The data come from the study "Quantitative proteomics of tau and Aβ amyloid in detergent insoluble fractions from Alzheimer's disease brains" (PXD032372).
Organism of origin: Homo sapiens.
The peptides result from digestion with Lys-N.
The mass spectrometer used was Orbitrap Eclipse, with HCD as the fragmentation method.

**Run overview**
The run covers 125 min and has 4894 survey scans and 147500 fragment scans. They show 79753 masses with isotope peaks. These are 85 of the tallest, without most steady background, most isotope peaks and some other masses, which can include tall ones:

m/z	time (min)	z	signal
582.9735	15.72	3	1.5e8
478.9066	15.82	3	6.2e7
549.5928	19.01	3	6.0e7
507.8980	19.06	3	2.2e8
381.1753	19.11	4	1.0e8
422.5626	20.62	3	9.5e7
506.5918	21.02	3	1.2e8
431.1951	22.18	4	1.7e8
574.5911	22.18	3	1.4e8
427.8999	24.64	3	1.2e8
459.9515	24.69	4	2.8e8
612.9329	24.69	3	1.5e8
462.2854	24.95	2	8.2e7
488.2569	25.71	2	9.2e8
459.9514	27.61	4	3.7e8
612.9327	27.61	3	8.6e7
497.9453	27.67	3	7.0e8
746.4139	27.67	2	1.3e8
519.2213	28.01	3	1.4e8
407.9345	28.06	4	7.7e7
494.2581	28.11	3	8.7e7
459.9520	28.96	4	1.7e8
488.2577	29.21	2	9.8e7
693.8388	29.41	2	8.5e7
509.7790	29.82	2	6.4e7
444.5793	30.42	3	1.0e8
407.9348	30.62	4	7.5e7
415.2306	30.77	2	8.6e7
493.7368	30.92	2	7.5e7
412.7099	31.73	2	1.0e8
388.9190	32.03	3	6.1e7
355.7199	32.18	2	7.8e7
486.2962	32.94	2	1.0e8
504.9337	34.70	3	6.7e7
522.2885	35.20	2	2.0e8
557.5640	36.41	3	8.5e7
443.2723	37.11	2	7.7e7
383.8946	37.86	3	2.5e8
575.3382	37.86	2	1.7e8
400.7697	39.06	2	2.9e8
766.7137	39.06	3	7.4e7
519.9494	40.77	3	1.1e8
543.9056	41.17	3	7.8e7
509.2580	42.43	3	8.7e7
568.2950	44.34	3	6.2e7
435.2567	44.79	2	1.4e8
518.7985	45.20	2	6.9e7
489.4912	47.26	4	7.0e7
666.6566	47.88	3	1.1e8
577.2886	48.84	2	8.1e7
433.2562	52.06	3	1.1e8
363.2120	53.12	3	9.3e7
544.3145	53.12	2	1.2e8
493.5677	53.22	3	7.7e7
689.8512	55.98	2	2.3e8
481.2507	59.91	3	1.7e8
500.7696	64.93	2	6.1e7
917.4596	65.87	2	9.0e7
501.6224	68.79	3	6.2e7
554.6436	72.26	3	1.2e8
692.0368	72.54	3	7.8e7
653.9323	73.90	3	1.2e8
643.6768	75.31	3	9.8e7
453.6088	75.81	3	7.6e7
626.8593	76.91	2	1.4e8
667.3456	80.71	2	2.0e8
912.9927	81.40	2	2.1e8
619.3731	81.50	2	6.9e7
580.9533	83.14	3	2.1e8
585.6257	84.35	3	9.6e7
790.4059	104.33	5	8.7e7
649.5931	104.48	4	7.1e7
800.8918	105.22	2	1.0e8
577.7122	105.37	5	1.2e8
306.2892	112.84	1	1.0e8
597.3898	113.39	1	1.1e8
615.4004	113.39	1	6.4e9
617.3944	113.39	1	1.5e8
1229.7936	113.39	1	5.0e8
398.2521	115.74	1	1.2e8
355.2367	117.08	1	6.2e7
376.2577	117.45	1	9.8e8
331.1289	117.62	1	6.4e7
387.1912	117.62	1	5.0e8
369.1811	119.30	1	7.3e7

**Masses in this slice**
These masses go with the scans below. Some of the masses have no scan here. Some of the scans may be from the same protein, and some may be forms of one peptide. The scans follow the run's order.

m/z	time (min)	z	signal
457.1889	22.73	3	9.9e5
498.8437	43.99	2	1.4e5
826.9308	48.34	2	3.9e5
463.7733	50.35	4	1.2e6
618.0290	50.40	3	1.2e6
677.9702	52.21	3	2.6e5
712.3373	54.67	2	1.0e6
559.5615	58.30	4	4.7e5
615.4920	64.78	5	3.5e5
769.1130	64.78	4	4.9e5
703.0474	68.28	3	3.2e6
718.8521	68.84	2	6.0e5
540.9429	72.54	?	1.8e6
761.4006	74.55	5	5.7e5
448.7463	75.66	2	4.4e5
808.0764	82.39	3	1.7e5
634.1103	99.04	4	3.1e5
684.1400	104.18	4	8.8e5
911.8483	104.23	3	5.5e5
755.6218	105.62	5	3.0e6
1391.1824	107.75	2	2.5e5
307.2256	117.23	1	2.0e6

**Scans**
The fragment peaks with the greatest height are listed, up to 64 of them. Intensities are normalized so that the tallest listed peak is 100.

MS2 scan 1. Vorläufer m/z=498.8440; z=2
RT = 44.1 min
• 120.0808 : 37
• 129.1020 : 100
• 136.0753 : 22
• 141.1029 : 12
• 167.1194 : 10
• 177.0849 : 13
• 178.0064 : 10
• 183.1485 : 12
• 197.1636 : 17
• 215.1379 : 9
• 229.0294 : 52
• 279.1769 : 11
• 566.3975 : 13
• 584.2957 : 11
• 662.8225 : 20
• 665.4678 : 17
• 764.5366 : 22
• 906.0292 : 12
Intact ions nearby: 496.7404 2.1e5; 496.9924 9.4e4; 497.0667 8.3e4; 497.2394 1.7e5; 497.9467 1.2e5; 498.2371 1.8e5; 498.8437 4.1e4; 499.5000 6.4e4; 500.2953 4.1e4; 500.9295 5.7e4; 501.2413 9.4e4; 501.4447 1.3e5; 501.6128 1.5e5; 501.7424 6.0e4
Fragment annotation: 566.3975 (b5) | 665.4678 (b6) | 764.5366 (b7) | 215.1379 (y2-H2O)
Likeliest peptide: KKPIVVVLT
Chance of being right: 0.90
From: Rho GTPase-activating protein 35 (ARHGAP35, Q9NRY4)

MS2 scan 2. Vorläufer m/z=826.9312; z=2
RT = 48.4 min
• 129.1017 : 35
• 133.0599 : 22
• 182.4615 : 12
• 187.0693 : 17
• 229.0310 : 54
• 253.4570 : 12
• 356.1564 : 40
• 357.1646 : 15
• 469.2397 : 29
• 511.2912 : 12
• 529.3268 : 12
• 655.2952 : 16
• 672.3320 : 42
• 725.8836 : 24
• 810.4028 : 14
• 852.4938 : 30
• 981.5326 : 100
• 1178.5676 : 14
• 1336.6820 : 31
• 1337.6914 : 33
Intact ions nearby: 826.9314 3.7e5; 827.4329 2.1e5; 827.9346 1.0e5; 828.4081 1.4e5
Fragment annotation: 133.0599 (y1) | 672.3320 (y7) | 852.4938 (b9) | 981.5326 (b10) | 1336.6820 (b14) | 187.0693 (y2-NH3) | 655.2952 (y7-NH3) | 511.2912 (b5-NH3) | 356.1564 (int. PSGN) | 469.2397 (int. PSGNI) | 1337.6914 (b14 isotope)
Likeliest peptide: KVTAQGPGLEPSGNIAN
Chance of being right: 0.90
From: Filamin-A (FLNA, P21333)

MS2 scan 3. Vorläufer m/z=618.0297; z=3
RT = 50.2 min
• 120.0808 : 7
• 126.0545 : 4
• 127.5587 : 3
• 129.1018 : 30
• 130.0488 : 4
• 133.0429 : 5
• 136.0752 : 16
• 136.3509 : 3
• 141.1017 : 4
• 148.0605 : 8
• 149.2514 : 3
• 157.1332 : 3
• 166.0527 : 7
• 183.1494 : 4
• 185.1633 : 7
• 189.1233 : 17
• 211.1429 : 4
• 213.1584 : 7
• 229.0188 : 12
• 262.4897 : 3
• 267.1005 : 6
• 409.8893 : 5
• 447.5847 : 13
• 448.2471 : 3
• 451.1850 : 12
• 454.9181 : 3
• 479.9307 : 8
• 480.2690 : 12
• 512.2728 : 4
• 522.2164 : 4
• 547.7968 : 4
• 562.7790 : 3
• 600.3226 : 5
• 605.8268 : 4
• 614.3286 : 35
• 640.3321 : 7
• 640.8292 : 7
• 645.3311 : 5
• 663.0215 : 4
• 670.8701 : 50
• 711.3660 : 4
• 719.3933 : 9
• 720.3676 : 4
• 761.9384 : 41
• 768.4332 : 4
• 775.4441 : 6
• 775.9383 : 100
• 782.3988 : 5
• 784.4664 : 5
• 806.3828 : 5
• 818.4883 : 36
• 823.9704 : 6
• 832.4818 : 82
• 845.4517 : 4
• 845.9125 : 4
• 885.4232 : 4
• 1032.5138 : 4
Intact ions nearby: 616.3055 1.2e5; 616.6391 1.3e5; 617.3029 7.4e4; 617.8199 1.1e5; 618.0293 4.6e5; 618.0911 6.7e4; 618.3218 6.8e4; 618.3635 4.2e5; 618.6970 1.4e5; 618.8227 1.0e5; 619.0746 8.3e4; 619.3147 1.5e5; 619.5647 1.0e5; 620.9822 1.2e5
Fragment annotation: 189.1233 (y2) | 614.3286 (b11^2+) | 670.8701 (b12^2+) | 719.3933 (b13^2+) | 775.9383 (b14^2+) | 832.4818 (b15^2+) | 211.1429 (b2-NH3) | 823.9704 (b15-NH3^2+) | 185.1633 (int. LV-CO) | 213.1584 (int. LV)
Likeliest peptide: KVRTASGQRQDLPILVA
Chance of being right: 0.90
From: Neurocan core protein (NCAN, O14594)

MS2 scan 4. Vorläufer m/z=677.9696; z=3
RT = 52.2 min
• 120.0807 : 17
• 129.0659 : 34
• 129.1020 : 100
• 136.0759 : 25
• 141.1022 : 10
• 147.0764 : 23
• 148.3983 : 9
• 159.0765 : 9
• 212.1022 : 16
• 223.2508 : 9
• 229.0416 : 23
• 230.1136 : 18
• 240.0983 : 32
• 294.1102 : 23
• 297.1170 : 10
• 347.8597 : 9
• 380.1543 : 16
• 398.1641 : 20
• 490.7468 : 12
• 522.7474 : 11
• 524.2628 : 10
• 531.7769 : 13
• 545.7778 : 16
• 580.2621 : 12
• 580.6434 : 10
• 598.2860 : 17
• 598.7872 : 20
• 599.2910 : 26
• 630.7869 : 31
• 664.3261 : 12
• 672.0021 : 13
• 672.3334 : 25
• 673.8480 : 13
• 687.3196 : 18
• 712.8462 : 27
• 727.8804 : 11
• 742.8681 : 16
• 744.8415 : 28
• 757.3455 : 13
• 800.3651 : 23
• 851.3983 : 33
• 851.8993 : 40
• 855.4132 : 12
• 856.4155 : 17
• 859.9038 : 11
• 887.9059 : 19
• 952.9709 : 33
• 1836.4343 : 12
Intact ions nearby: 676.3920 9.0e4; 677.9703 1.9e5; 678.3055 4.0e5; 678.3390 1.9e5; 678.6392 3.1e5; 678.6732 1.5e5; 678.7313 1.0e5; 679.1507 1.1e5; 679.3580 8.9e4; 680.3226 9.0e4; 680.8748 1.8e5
Fragment annotation: 147.0764 (y1) | 294.1102 (y2) | 522.7474 (y9^2+) | 580.2621 (y10^2+) | 630.7869 (y11^2+) | 687.3196 (y12^2+) | 887.9059 (y16^2+) | 744.8415 (b14^2+) | 129.0659 (y1-H2O) | 490.7468 (y9-CH4SO^2+) | 598.7872 (y11-CH4SO^2+) | 800.3651 (y14-NH3^2+) | 240.0983 (b2-H2O) | 297.1170 (b3-H2O) | 398.1641 (b4-H2O) | 230.1136 (a2) | 599.2910 (y11-CH4SO^2+ isotope)
Likeliest peptide: EQGTQDITDASERGLHM(ox)Q
Chance of being right: 0.90
From: Neurocan core protein (NCAN, O14594)

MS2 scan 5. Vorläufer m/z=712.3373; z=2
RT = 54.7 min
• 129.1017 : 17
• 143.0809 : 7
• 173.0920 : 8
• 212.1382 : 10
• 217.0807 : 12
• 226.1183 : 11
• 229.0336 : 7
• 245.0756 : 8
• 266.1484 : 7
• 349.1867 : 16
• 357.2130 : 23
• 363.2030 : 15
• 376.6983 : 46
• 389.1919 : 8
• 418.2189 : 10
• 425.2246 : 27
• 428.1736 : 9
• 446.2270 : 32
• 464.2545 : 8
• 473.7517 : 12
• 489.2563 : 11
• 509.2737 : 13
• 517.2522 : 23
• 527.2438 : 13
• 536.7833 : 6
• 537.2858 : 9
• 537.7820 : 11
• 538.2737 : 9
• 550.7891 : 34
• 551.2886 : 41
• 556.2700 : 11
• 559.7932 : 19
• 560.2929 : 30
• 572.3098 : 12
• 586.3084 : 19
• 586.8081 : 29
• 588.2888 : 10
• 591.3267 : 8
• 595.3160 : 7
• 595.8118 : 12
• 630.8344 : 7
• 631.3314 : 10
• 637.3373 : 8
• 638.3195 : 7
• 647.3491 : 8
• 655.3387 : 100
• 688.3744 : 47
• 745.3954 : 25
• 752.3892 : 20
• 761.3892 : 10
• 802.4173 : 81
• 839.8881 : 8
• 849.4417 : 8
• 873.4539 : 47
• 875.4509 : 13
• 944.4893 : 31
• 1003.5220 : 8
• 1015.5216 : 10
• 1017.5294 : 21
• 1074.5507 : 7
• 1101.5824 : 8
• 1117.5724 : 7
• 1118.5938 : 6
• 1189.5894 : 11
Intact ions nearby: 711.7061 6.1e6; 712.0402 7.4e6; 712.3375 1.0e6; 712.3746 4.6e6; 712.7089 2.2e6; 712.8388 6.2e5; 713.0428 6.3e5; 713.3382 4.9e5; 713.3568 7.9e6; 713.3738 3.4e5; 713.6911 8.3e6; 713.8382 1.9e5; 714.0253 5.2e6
Fragment annotation: 647.3491 (b6) | 761.3892 (b7) | 1003.5220 (b9) | 1074.5507 (b10) | 537.7820 (b10^2+) | 1189.5894 (b11) | 217.0807 (y2-H2O)
Likeliest peptide: KFGSNINLEADES
Chance of being right: 0.90
From: Prefoldin subunit 4 (PFDN4, Q9NQP4)
Likely also present: KPSQDVPPPATAAAGGPPHPQL, charge 3, m/z 711.71; its peaks: 357.2130 (y3) | 556.2700 (b5) | 591.3267 (y5) | 655.3387 (b6) | 688.3744 (y6) | 745.3954 (y7) | 752.3892 (b7) | 802.4173 (y8) | 849.4417 (b8) | 873.4539 (y9) | 944.4893 (y10) | 1017.5294 (b10)

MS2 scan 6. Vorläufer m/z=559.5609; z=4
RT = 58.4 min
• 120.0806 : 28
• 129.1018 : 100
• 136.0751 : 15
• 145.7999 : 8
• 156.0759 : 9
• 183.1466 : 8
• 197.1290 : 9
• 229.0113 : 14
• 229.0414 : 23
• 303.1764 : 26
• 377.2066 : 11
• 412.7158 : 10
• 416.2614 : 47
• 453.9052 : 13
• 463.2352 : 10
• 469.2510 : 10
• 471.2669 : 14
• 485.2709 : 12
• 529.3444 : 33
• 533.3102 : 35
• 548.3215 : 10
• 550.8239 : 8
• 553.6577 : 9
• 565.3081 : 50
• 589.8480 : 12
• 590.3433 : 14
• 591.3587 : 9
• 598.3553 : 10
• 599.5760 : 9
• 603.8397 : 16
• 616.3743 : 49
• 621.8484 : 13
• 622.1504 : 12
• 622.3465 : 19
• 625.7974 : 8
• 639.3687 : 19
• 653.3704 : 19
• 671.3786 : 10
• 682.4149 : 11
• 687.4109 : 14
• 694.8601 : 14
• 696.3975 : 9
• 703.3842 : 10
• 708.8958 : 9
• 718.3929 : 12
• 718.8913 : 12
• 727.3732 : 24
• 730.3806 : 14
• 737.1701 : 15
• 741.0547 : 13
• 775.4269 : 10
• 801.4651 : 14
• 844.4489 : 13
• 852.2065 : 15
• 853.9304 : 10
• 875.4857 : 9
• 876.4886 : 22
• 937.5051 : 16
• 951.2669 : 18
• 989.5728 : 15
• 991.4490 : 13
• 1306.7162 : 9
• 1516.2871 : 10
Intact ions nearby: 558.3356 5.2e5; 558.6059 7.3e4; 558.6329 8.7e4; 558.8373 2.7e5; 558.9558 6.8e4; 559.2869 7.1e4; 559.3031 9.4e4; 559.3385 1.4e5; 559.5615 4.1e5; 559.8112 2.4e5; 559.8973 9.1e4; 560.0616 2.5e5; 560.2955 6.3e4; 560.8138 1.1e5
Fragment annotation: 303.1764 (y3) | 416.2614 (y4) | 529.3444 (y5) | 616.3743 (y6) | 687.4109 (y7) | 801.4651 (y8) | 696.3975 (y14^2+) | 129.1018 (b2^2+) | 471.2669 (b9^2+) | 603.8397 (b12^2+) | 653.3704 (b13^2+) | 598.3553 (y6-H2O) | 708.8958 (b14-H2O^2+)
Likeliest peptide: KKGTVLC(cam)GPPPAVENASLIGAR
Chance of being right: 0.99
From: Neurocan core protein (NCAN, O14594)

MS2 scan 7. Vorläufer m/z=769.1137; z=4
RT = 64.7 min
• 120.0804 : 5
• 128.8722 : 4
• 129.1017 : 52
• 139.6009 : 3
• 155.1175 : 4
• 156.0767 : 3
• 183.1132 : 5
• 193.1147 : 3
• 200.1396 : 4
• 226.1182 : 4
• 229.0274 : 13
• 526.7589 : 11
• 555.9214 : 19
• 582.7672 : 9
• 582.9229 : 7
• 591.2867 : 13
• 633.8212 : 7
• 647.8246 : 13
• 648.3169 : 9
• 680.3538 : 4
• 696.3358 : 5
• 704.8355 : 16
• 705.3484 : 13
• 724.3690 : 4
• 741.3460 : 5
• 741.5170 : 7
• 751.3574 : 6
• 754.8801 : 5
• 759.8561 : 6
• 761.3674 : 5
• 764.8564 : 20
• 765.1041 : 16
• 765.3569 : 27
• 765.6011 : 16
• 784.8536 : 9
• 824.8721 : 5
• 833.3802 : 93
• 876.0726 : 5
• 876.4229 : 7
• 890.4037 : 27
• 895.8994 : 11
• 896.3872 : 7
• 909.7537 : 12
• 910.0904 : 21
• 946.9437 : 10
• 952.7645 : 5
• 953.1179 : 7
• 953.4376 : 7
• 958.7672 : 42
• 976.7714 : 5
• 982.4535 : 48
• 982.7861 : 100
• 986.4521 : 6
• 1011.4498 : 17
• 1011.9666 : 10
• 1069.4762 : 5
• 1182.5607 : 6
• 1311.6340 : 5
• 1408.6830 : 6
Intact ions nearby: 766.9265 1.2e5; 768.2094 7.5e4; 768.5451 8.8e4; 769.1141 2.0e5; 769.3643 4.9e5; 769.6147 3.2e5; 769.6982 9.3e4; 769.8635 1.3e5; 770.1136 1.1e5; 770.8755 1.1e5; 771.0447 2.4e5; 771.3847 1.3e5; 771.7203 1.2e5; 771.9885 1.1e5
Fragment annotation: 1011.4498 (y8) | 741.3460 (y12^2+) | 784.8536 (y13^2+) | 833.3802 (y14^2+) | 555.9214 (y14^3+) | 890.4037 (y15^2+) | 946.9437 (y16^2+) | 876.0726 (y22^3+) | 909.7537 (y23^3+) | 958.7672 (y24^3+) | 982.4535 (y25^3+) | 200.1396 (b2) | 526.7589 (b9^2+) | 591.2867 (b10^2+) | 647.8246 (b11^2+) | 1408.6830 (b12) | 704.8355 (b12^2+) | 765.3569 (b20^3+) | 824.8721 (y14-NH3^2+) | 183.1132 (b2-NH3) | 582.7672 (b10-NH3^2+) | 696.3358 (b12-NH3^2+) | 764.8564 (precursor-NH3^4+) | 120.0804 (imm(F)) | 765.1041 (precursor-NH3^4+ isotope) | 910.0904 (y23^3+ isotope) | 982.7861 (y25^3+ isotope)
Likeliest peptide: KAFTGREFDELNPSAQRDAC(cam)LNARC(cam)F
Chance of being right: 0.90
From: Sarcoplasmic/endoplasmic reticulum calcium ATPase 2 (ATP2A2, P16615)

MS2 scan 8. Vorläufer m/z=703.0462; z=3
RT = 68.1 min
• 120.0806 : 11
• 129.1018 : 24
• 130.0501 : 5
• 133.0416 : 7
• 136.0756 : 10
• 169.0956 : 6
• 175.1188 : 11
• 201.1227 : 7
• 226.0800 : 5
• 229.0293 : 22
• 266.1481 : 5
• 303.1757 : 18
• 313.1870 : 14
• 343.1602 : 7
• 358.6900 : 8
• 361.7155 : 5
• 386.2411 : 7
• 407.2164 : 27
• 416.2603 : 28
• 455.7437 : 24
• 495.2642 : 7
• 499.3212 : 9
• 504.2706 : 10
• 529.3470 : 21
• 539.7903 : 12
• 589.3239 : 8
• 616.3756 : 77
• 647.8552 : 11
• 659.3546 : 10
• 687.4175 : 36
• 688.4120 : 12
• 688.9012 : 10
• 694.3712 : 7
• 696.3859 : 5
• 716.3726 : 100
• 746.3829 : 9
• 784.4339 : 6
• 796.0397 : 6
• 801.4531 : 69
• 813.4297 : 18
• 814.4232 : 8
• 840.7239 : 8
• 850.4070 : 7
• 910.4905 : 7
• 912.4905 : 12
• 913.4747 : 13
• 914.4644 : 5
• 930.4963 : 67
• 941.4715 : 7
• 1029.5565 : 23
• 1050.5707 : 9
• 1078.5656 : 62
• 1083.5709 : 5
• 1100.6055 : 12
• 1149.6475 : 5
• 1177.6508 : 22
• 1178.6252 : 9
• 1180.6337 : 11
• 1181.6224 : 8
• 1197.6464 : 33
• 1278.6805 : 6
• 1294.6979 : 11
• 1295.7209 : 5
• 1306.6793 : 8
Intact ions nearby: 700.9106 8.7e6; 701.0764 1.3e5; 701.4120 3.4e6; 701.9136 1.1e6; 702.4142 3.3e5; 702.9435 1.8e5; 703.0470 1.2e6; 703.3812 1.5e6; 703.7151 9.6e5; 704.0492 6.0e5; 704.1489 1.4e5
Against scan 6, this peptide measures about 128.10 Da lighter. Recurring here: scan 6's y3, y4, y5, y6, y7, y8 and y14^2+. Moved by the same mass, divided by the ion's charge: scan 6's b9^2+ to 407.2164 (b8^2+ here), b12^2+ to 539.7903 (b11^2+ here), b13^2+ to 589.3239 (b12^2+ here).
Fragment annotation: 175.1188 (y1) | 303.1757 (y3) | 416.2603 (y4) | 529.3470 (y5) | 616.3756 (y6) | 687.4175 (y7) | 801.4531 (y8) | 930.4963 (y9) | 1029.5565 (y10) | 1100.6055 (y11) | 1197.6464 (y12) | 1294.6979 (y13) | 647.8552 (y13^2+) | 696.3859 (y14^2+) | 386.2411 (b4) | 499.3212 (b5) | 659.3546 (b6) | 716.3726 (b7) | 358.6900 (b7^2+) | 813.4297 (b8) | 407.2164 (b8^2+) | 910.4905 (b9) | 455.7437 (b9^2+) | 504.2706 (b10^2+) | 1078.5656 (b11) | 539.7903 (b11^2+) | 1177.6508 (b12) | 589.3239 (b12^2+) | 1306.6793 (b13) | 746.3829 (b15^2+) | 784.4339 (y8-NH3) | 912.4905 (y9-H2O) | 913.4747 (y9-NH3) | 1083.5709 (y11-NH3) | 1180.6337 (y12-NH3) | 169.0956 (b2-NH3) | 495.2642 (b10-H2O^2+) | 1050.5707 (a11) | 1149.6475 (a12) | 1278.6805 (a13) | 201.1227 (int. TV) | 266.1481 (int. PPA) | 343.1602 (int. VEN) | 133.0416 (imm(C(cam)))
Likeliest peptide: KGTVLC(cam)GPPPAVENASLIGAR
Chance of being right: 0.99
From: Neurocan core protein (NCAN, O14594)

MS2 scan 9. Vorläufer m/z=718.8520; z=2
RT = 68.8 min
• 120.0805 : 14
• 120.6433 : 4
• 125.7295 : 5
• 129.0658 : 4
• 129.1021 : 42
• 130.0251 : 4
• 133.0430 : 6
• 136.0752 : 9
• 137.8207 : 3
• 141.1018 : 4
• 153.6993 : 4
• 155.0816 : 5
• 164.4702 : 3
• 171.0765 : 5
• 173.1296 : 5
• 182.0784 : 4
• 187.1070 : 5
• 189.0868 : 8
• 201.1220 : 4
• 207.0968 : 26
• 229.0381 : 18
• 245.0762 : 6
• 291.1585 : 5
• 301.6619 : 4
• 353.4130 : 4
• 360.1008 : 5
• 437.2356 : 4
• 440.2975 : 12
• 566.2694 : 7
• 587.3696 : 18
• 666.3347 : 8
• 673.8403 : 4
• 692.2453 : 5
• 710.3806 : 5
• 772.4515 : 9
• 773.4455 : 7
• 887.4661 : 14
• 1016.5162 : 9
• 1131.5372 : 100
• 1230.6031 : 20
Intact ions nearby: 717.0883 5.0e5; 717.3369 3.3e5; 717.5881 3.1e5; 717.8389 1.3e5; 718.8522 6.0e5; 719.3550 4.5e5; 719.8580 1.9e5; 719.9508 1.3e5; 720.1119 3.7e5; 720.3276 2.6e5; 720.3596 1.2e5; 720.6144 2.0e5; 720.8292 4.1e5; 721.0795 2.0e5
Fragment annotation: 207.0968 (y2) | 440.2975 (b4) | 587.3696 (b5) | 772.4515 (b7) | 887.4661 (b8) | 1016.5162 (b9) | 1131.5372 (b10) | 566.2694 (b10^2+) | 1230.6031 (b11) | 666.3347 (b12^2+) | 189.0868 (y2-H2O) | 173.1296 (int. VT-CO) | 201.1220 (int. VT) | 245.0762 (int. DE) | 360.1008 (int. DED) | 120.0805 (imm(F))
Likeliest peptide: RIGIFGQDEDVTS
Chance of being right: 0.99
From: Sarcoplasmic/endoplasmic reticulum calcium ATPase 2 (ATP2A2, P16615)

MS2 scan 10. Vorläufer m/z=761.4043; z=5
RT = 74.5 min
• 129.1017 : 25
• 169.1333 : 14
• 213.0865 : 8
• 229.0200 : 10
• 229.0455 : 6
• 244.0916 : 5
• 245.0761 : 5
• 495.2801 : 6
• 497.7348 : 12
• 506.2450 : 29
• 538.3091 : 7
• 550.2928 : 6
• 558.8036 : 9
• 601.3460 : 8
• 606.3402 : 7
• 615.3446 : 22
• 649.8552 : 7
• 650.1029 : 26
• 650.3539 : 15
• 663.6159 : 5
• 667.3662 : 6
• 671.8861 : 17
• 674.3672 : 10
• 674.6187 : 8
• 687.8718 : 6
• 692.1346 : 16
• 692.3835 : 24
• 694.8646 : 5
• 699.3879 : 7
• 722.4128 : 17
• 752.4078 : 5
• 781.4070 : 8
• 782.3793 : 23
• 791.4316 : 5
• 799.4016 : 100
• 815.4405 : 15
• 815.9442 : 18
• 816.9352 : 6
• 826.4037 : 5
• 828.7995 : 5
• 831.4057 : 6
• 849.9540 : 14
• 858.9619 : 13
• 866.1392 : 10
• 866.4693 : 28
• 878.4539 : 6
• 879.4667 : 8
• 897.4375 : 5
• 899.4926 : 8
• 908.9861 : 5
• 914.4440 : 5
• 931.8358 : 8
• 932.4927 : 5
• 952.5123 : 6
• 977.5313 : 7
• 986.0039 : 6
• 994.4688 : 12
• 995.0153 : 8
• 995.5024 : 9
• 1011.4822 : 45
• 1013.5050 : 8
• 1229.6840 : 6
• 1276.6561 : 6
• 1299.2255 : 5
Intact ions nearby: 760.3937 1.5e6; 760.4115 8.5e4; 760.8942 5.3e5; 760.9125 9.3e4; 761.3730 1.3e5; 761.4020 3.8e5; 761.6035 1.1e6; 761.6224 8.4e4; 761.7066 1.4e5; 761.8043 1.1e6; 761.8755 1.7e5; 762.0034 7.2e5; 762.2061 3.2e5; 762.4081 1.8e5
Fragment annotation: 799.4016 (y7) | 914.4440 (y8) | 1011.4822 (y9) | 506.2450 (y9^2+) | 558.8036 (b10^2+) | 1229.6840 (b11) | 615.3446 (b11^2+) | 671.8861 (b12^2+) | 722.4128 (b13^2+) | 815.4405 (b15^2+) | 858.9619 (b16^2+) | 866.1392 (b24^3+) | 244.0916 (y2-H2O) | 245.0761 (y2-NH3) | 782.3793 (y7-NH3) | 994.4688 (y9-NH3) | 497.7348 (y9-NH3^2+) | 986.0039 (y18-NH3^2+) | 550.2928 (b10-NH3^2+) | 606.3402 (b11-H2O^2+) | 849.9540 (b16-H2O^2+) | 899.4926 (b17-H2O^2+) | 213.0865 (int. DP) | 538.3091 (int. PRAVN) | 815.9442 (b15^2+ isotope) | 866.4693 (b24^3+ isotope)
Likeliest peptide: KSTTLRVDQSILTGESVSVIKHTDPVPDPRAVNQD
Chance of being right: 0.90
From: Sarcoplasmic/endoplasmic reticulum calcium ATPase 2 (ATP2A2, P16615)

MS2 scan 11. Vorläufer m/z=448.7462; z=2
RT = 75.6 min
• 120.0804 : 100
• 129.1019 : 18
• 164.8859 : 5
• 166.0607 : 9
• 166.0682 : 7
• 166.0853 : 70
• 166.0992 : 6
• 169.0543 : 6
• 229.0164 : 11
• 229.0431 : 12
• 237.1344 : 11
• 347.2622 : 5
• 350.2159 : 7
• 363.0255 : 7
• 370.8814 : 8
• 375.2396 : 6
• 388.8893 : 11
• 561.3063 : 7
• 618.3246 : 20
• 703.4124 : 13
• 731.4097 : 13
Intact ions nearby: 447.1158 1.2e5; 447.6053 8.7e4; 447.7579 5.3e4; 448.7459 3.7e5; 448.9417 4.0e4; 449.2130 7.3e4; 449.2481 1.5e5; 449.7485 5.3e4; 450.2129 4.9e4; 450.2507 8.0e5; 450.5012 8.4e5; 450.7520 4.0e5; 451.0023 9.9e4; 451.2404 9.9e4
Fragment annotation: 166.0853 (y1) | 375.2396 (b3) | 561.3063 (b5) | 618.3246 (b6) | 731.4097 (b7) | 703.4124 (a7) | 120.0804 (imm(F))
Likeliest peptide: KFVADGIF
Chance of being right: 0.85
Not ruled out: anything else 0.15
From: Small ribosomal subunit protein uS3 (RPS3, P23396)

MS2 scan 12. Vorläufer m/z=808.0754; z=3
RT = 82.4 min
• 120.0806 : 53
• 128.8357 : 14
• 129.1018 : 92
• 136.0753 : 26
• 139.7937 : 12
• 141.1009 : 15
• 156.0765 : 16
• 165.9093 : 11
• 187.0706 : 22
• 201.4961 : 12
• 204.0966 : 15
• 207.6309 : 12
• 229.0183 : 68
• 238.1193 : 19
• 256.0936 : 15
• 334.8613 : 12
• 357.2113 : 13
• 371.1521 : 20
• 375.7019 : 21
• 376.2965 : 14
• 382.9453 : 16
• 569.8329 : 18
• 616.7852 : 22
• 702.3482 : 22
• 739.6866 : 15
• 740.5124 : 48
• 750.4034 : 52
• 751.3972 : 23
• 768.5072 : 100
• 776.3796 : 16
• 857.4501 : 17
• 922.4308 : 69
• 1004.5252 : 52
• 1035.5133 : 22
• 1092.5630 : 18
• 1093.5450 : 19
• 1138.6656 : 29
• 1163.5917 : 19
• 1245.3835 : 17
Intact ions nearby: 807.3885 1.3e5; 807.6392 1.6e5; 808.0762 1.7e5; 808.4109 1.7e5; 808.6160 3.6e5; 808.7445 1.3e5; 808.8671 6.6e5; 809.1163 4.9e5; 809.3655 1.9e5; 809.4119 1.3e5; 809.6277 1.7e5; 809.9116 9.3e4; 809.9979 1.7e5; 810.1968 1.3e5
Fragment annotation: 702.3482 (y6) | 922.4308 (y8) | 1035.5133 (y9) | 1092.5630 (y10) | 1163.5917 (y11) | 1004.5252 (b8) | 371.1521 (int. DPAS) | 120.0806 (imm(F)) | 136.0753 (imm(Y))
Likeliest peptide: KLQC(cam)VFLDPASAGIGYGRNINE
Chance of being right: 0.90
From: Rho GTPase-activating protein 35 (ARHGAP35, Q9NRY4)

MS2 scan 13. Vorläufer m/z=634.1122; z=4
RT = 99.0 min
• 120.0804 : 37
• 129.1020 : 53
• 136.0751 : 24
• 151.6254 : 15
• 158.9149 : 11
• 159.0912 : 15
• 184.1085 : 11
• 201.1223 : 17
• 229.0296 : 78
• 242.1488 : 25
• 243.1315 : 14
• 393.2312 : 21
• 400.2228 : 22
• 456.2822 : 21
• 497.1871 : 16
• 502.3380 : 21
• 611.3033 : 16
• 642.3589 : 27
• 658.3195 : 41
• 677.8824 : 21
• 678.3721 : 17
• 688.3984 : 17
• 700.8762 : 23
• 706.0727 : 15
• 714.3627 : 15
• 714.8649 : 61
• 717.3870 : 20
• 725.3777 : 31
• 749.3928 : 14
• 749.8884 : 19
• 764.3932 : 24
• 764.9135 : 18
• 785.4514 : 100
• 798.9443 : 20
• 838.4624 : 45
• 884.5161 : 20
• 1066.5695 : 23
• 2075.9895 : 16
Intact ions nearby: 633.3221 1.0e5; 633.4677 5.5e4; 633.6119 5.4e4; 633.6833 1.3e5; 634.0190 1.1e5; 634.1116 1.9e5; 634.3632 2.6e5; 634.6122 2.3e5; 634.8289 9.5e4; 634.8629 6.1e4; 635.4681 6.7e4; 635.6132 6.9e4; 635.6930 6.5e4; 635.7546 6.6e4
Fragment annotation: 502.3380 (y4) | 688.3984 (y6) | 785.4514 (y7) | 393.2312 (y7^2+) | 884.5161 (y8) | 642.3589 (y12^2+) | 677.8824 (y13^2+) | 798.9443 (y15^2+) | 456.2822 (b4) | 725.3777 (b7) | 838.4624 (b8) | 1066.5695 (b10) | 611.3033 (int. PGDIVE)
Likeliest peptide: KDIVPGDIVEIAVGDKVPADIRLT
Chance of being right: 0.90
From: Sarcoplasmic/endoplasmic reticulum calcium ATPase 2 (ATP2A2, P16615)

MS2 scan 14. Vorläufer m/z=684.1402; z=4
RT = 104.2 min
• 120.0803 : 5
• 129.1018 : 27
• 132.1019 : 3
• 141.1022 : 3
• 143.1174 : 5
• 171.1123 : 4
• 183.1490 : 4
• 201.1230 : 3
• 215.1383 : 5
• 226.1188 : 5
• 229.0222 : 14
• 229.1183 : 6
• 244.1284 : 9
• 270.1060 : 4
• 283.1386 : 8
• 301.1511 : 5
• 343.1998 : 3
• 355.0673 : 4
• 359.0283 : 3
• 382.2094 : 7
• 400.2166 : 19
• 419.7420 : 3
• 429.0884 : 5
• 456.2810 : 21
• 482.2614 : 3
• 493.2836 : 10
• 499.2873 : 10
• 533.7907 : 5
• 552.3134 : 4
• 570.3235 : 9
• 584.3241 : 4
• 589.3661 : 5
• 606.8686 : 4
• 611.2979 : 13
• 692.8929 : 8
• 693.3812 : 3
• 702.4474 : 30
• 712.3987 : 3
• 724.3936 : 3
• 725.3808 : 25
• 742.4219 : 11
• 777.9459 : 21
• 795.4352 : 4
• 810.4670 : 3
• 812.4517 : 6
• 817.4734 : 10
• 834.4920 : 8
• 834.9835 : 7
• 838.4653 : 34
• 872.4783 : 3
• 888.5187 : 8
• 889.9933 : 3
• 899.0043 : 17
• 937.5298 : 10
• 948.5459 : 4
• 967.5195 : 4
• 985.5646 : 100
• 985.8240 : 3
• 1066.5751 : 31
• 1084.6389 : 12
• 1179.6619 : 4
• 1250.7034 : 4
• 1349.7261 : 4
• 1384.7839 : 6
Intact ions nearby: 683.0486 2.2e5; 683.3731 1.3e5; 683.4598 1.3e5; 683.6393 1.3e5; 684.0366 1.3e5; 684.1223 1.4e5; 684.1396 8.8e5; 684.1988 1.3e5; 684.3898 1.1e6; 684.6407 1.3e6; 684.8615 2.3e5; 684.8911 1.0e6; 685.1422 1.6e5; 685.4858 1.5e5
Compared with scan 13, this peptide measures about 200.11 Da heavier. Recurring here: that scan's b4, b7, b8 and b10. Shifted by that mass, divided by the ion's charge: scan 13's y4 to 702.4474 (y6 here), y6 to 888.5187 (y8 here), y7 to 985.5646 (y9 here), y7^2+ to 493.2836 (y9^2+ here), y8 to 1084.6389 (y10 here).
Fragment annotation: 132.1019 (y1) | 589.3661 (y5) | 702.4474 (y6) | 817.4734 (y7) | 888.5187 (y8) | 985.5646 (y9) | 493.2836 (y9^2+) | 1084.6389 (y10) | 606.8686 (y11^2+) | 1384.7839 (y13) | 692.8929 (y13^2+) | 742.4219 (y14^2+) | 777.9459 (y15^2+) | 834.4920 (y16^2+) | 899.0043 (y17^2+) | 948.5459 (y18^2+) | 244.1284 (b2) | 456.2810 (b4) | 725.3808 (b7) | 838.4653 (b8) | 419.7420 (b8^2+) | 937.5298 (b9) | 1066.5751 (b10) | 533.7907 (b10^2+) | 1179.6619 (b11) | 1250.7034 (b12) | 201.1230 (y2-H2O) | 889.9933 (y17-H2O^2+) | 226.1188 (b2-H2O) | 810.4670 (a8) | 143.1174 (int. AV-CO) | 171.1123 (int. AV) | 215.1383 (int. LT) | 229.1183 (int. DI) | 270.1060 (int. PGD) | 301.1511 (int. GDK) | 343.1998 (int. DKV) | 400.2166 (int. VGDK) | 482.2614 (int. PGDIV)
Likeliest peptide: KDIVPGDIVEIAVGDKVPADIRLTSI
Chance of being right: 0.99
From: Sarcoplasmic/endoplasmic reticulum calcium ATPase 2 (ATP2A2, P16615)

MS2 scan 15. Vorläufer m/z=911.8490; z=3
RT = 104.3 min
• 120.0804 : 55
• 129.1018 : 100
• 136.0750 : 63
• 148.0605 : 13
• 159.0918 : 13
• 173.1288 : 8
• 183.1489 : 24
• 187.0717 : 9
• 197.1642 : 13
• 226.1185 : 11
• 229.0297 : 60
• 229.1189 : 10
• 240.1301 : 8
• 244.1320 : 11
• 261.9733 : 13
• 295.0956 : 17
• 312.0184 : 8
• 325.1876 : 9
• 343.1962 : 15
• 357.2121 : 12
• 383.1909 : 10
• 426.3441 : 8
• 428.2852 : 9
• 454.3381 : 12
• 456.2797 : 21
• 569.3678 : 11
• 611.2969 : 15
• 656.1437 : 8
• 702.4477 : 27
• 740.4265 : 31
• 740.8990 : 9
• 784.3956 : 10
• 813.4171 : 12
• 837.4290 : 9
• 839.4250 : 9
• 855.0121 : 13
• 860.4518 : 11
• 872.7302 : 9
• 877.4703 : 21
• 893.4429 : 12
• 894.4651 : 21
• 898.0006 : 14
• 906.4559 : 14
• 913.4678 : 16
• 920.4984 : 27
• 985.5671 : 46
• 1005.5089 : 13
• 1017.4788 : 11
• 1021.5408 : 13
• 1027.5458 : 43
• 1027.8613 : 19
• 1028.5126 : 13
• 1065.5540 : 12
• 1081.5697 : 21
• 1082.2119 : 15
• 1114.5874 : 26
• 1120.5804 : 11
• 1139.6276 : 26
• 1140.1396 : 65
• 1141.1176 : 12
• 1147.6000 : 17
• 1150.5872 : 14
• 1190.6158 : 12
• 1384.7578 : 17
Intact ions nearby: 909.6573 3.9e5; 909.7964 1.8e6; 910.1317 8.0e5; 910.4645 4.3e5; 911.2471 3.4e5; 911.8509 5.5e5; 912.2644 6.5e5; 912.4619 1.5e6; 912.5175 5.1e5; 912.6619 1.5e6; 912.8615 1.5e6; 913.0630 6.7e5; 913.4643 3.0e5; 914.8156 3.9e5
The same neutral mass as scan 14, in a different charge state and at about the same time. Shared peaks include that scan's b2, b4, y6, y9 and y13.
Fragment annotation: 702.4477 (y6) | 985.5671 (y9) | 1384.7578 (y13) | 1139.6276 (y22^2+) | 244.1320 (b2) | 357.2121 (b3) | 456.2797 (b4) | 226.1185 (b2-H2O) | 920.4984 (b9-NH3) | 428.2852 (a4)
Likeliest peptide: KDIVPGDIVEIAVGDKVPADIRLTSI
Chance of being right: 0.60
Not ruled out: anything else 0.40
From: Sarcoplasmic/endoplasmic reticulum calcium ATPase 2 (ATP2A2, P16615), if the peptide is right

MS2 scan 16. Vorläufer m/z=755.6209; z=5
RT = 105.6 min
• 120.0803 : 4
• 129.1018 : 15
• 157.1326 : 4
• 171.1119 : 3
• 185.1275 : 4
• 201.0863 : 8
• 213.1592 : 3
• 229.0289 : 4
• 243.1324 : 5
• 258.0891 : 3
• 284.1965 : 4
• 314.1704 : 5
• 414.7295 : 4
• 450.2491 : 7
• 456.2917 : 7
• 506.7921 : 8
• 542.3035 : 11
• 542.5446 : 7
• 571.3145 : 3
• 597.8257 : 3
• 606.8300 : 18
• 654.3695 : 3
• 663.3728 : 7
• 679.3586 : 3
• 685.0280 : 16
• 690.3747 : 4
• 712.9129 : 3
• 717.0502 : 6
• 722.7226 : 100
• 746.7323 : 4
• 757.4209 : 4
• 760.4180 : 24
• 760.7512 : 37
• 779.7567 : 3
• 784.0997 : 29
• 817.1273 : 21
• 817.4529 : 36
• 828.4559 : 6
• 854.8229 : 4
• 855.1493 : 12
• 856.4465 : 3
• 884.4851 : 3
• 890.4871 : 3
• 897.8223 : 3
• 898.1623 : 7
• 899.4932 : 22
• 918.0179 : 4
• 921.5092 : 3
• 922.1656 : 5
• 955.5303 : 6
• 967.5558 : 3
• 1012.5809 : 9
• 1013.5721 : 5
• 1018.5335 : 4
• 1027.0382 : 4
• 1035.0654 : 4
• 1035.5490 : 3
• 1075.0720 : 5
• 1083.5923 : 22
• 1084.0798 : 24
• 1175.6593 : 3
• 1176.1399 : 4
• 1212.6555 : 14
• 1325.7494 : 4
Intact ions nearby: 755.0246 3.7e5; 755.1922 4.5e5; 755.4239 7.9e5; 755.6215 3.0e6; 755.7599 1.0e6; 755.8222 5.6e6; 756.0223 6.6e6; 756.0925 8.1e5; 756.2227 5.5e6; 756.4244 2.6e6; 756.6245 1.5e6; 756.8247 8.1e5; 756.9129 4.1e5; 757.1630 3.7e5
Fragment annotation: 456.2917 (y4) | 571.3145 (y5) | 1035.0654 (y18^2+) | 690.3747 (y18^3+) | 1083.5923 (y19^2+) | 722.7226 (y19^3+) | 760.4180 (y20^3+) | 1175.6593 (y21^2+) | 784.0997 (y21^3+) | 817.1273 (y22^3+) | 854.8229 (y23^3+) | 897.8223 (y24^3+) | 921.5092 (y25^3+) | 757.4209 (b8) | 828.4559 (b9) | 414.7295 (b9^2+) | 899.4932 (b10) | 450.2491 (b10^2+) | 1012.5809 (b11) | 506.7921 (b11^2+) | 542.3035 (b12^2+) | 1212.6555 (b13) | 606.8300 (b13^2+) | 1325.7494 (b14) | 663.3728 (b14^2+) | 712.9129 (b15^2+) | 1035.5490 (y10-H2O) | 1075.0720 (y19-NH3^2+) | 597.8257 (b13-H2O^2+) | 654.3695 (b14-H2O^2+) | 157.1326 (int. AL-CO) | 171.1119 (int. LG) | 185.1275 (int. AL) | 201.0863 (int. AE) | 213.1592 (int. LV) | 243.1324 (int. EL) | 258.0891 (int. PC(cam)) | 284.1965 (int. LVA) | 314.1704 (int. LAE) | 120.0803 (imm(F)) | 760.7512 (y20^3+ isotope) | 898.1623 (y24^3+ isotope)
Likeliest peptide: KLGSGSVQAALAELVALPC(cam)LFTLQPRPSAARDAPRI
Chance of being right: 0.90
From: Neurocan core protein (NCAN, O14594)

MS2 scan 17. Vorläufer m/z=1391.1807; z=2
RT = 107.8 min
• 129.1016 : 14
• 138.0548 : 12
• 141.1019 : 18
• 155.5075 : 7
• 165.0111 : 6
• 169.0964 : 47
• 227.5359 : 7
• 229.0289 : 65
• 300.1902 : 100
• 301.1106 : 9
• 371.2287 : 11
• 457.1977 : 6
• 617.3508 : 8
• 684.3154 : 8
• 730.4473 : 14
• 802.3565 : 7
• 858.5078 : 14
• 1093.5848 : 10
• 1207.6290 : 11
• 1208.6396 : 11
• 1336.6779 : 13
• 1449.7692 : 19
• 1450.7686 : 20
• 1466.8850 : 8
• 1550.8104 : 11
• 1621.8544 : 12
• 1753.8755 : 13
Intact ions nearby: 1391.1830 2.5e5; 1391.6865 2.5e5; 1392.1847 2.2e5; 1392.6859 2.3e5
Fragment annotation: 300.1902 (y3) | 371.2287 (y4) | 730.4473 (b6) | 858.5078 (b7) | 1207.6290 (b10) | 1336.6779 (b11) | 1449.7692 (b12) | 1550.8104 (b13) | 1621.8544 (b14) | 141.1019 (int. AP-CO) | 169.0964 (int. AP) | 1208.6396 (b10 isotope) | 1450.7686 (b12 isotope)
Likeliest peptide: KIVEFLQSFDEITAMTGDGVNDAPAL
Chance of being right: 0.90
From: Sarcoplasmic/endoplasmic reticulum calcium ATPase 2 (ATP2A2, P16615)

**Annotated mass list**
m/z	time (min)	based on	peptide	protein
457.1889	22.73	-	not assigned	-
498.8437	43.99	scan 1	KKPIVVVLT	ARHGAP35
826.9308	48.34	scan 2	KVTAQGPGLEPSGNIAN	FLNA
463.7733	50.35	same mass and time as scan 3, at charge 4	KVRTASGQRQDLPILVA	NCAN
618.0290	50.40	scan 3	KVRTASGQRQDLPILVA	NCAN
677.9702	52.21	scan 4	EQGTQDITDASERGLHM(ox)Q	NCAN
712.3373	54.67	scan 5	KFGSNINLEADES	PFDN4
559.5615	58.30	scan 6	KKGTVLC(cam)GPPPAVENASLIGAR	NCAN
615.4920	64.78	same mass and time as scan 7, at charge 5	KAFTGREFDELNPSAQRDAC(cam)LNARC(cam)F	ATP2A2
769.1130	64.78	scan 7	KAFTGREFDELNPSAQRDAC(cam)LNARC(cam)F	ATP2A2
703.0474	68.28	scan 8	KGTVLC(cam)GPPPAVENASLIGAR	NCAN
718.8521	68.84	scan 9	RIGIFGQDEDVTS	ATP2A2
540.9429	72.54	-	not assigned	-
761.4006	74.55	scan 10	KSTTLRVDQSILTGESVSVIKHTDPVPDPRAVNQD	ATP2A2
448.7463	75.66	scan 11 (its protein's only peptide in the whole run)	KFVADGIF	RPS3 (rests on one peptide)
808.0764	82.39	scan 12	KLQC(cam)VFLDPASAGIGYGRNINE	ARHGAP35
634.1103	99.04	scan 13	KDIVPGDIVEIAVGDKVPADIRLT	ATP2A2
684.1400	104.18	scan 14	KDIVPGDIVEIAVGDKVPADIRLTSI	ATP2A2
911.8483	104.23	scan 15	KDIVPGDIVEIAVGDKVPADIRLTSI (uncertain)	ATP2A2, if the peptide is right
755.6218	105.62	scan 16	KLGSGSVQAALAELVALPC(cam)LFTLQPRPSAARDAPRI	NCAN
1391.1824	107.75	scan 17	KIVEFLQSFDEITAMTGDGVNDAPAL	ATP2A2
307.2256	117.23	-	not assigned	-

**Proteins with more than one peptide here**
- Scans 1 and 12: 2 peptides of Rho GTPase-activating protein 35 (ARHGAP35, Q9NRY4). These scans cover residues 192-200 and 727-748 of its 1499 residues.
- Scans 3, 4, 6, 8 and 16: 5 peptides of Neurocan core protein (NCAN, O14594). These scans cover residues 23-76, 80-96 and 1209-1230 of its 1321 residues.
- Scans 7, 9, 10, 13, 14 and 17: 6 peptides of Sarcoplasmic/endoplasmic reticulum calcium ATPase 2 (ATP2A2, P16615). These scans cover residues 143-203, 637-675 and 685-710 of its 1042 residues. Scan 15 may belong here too.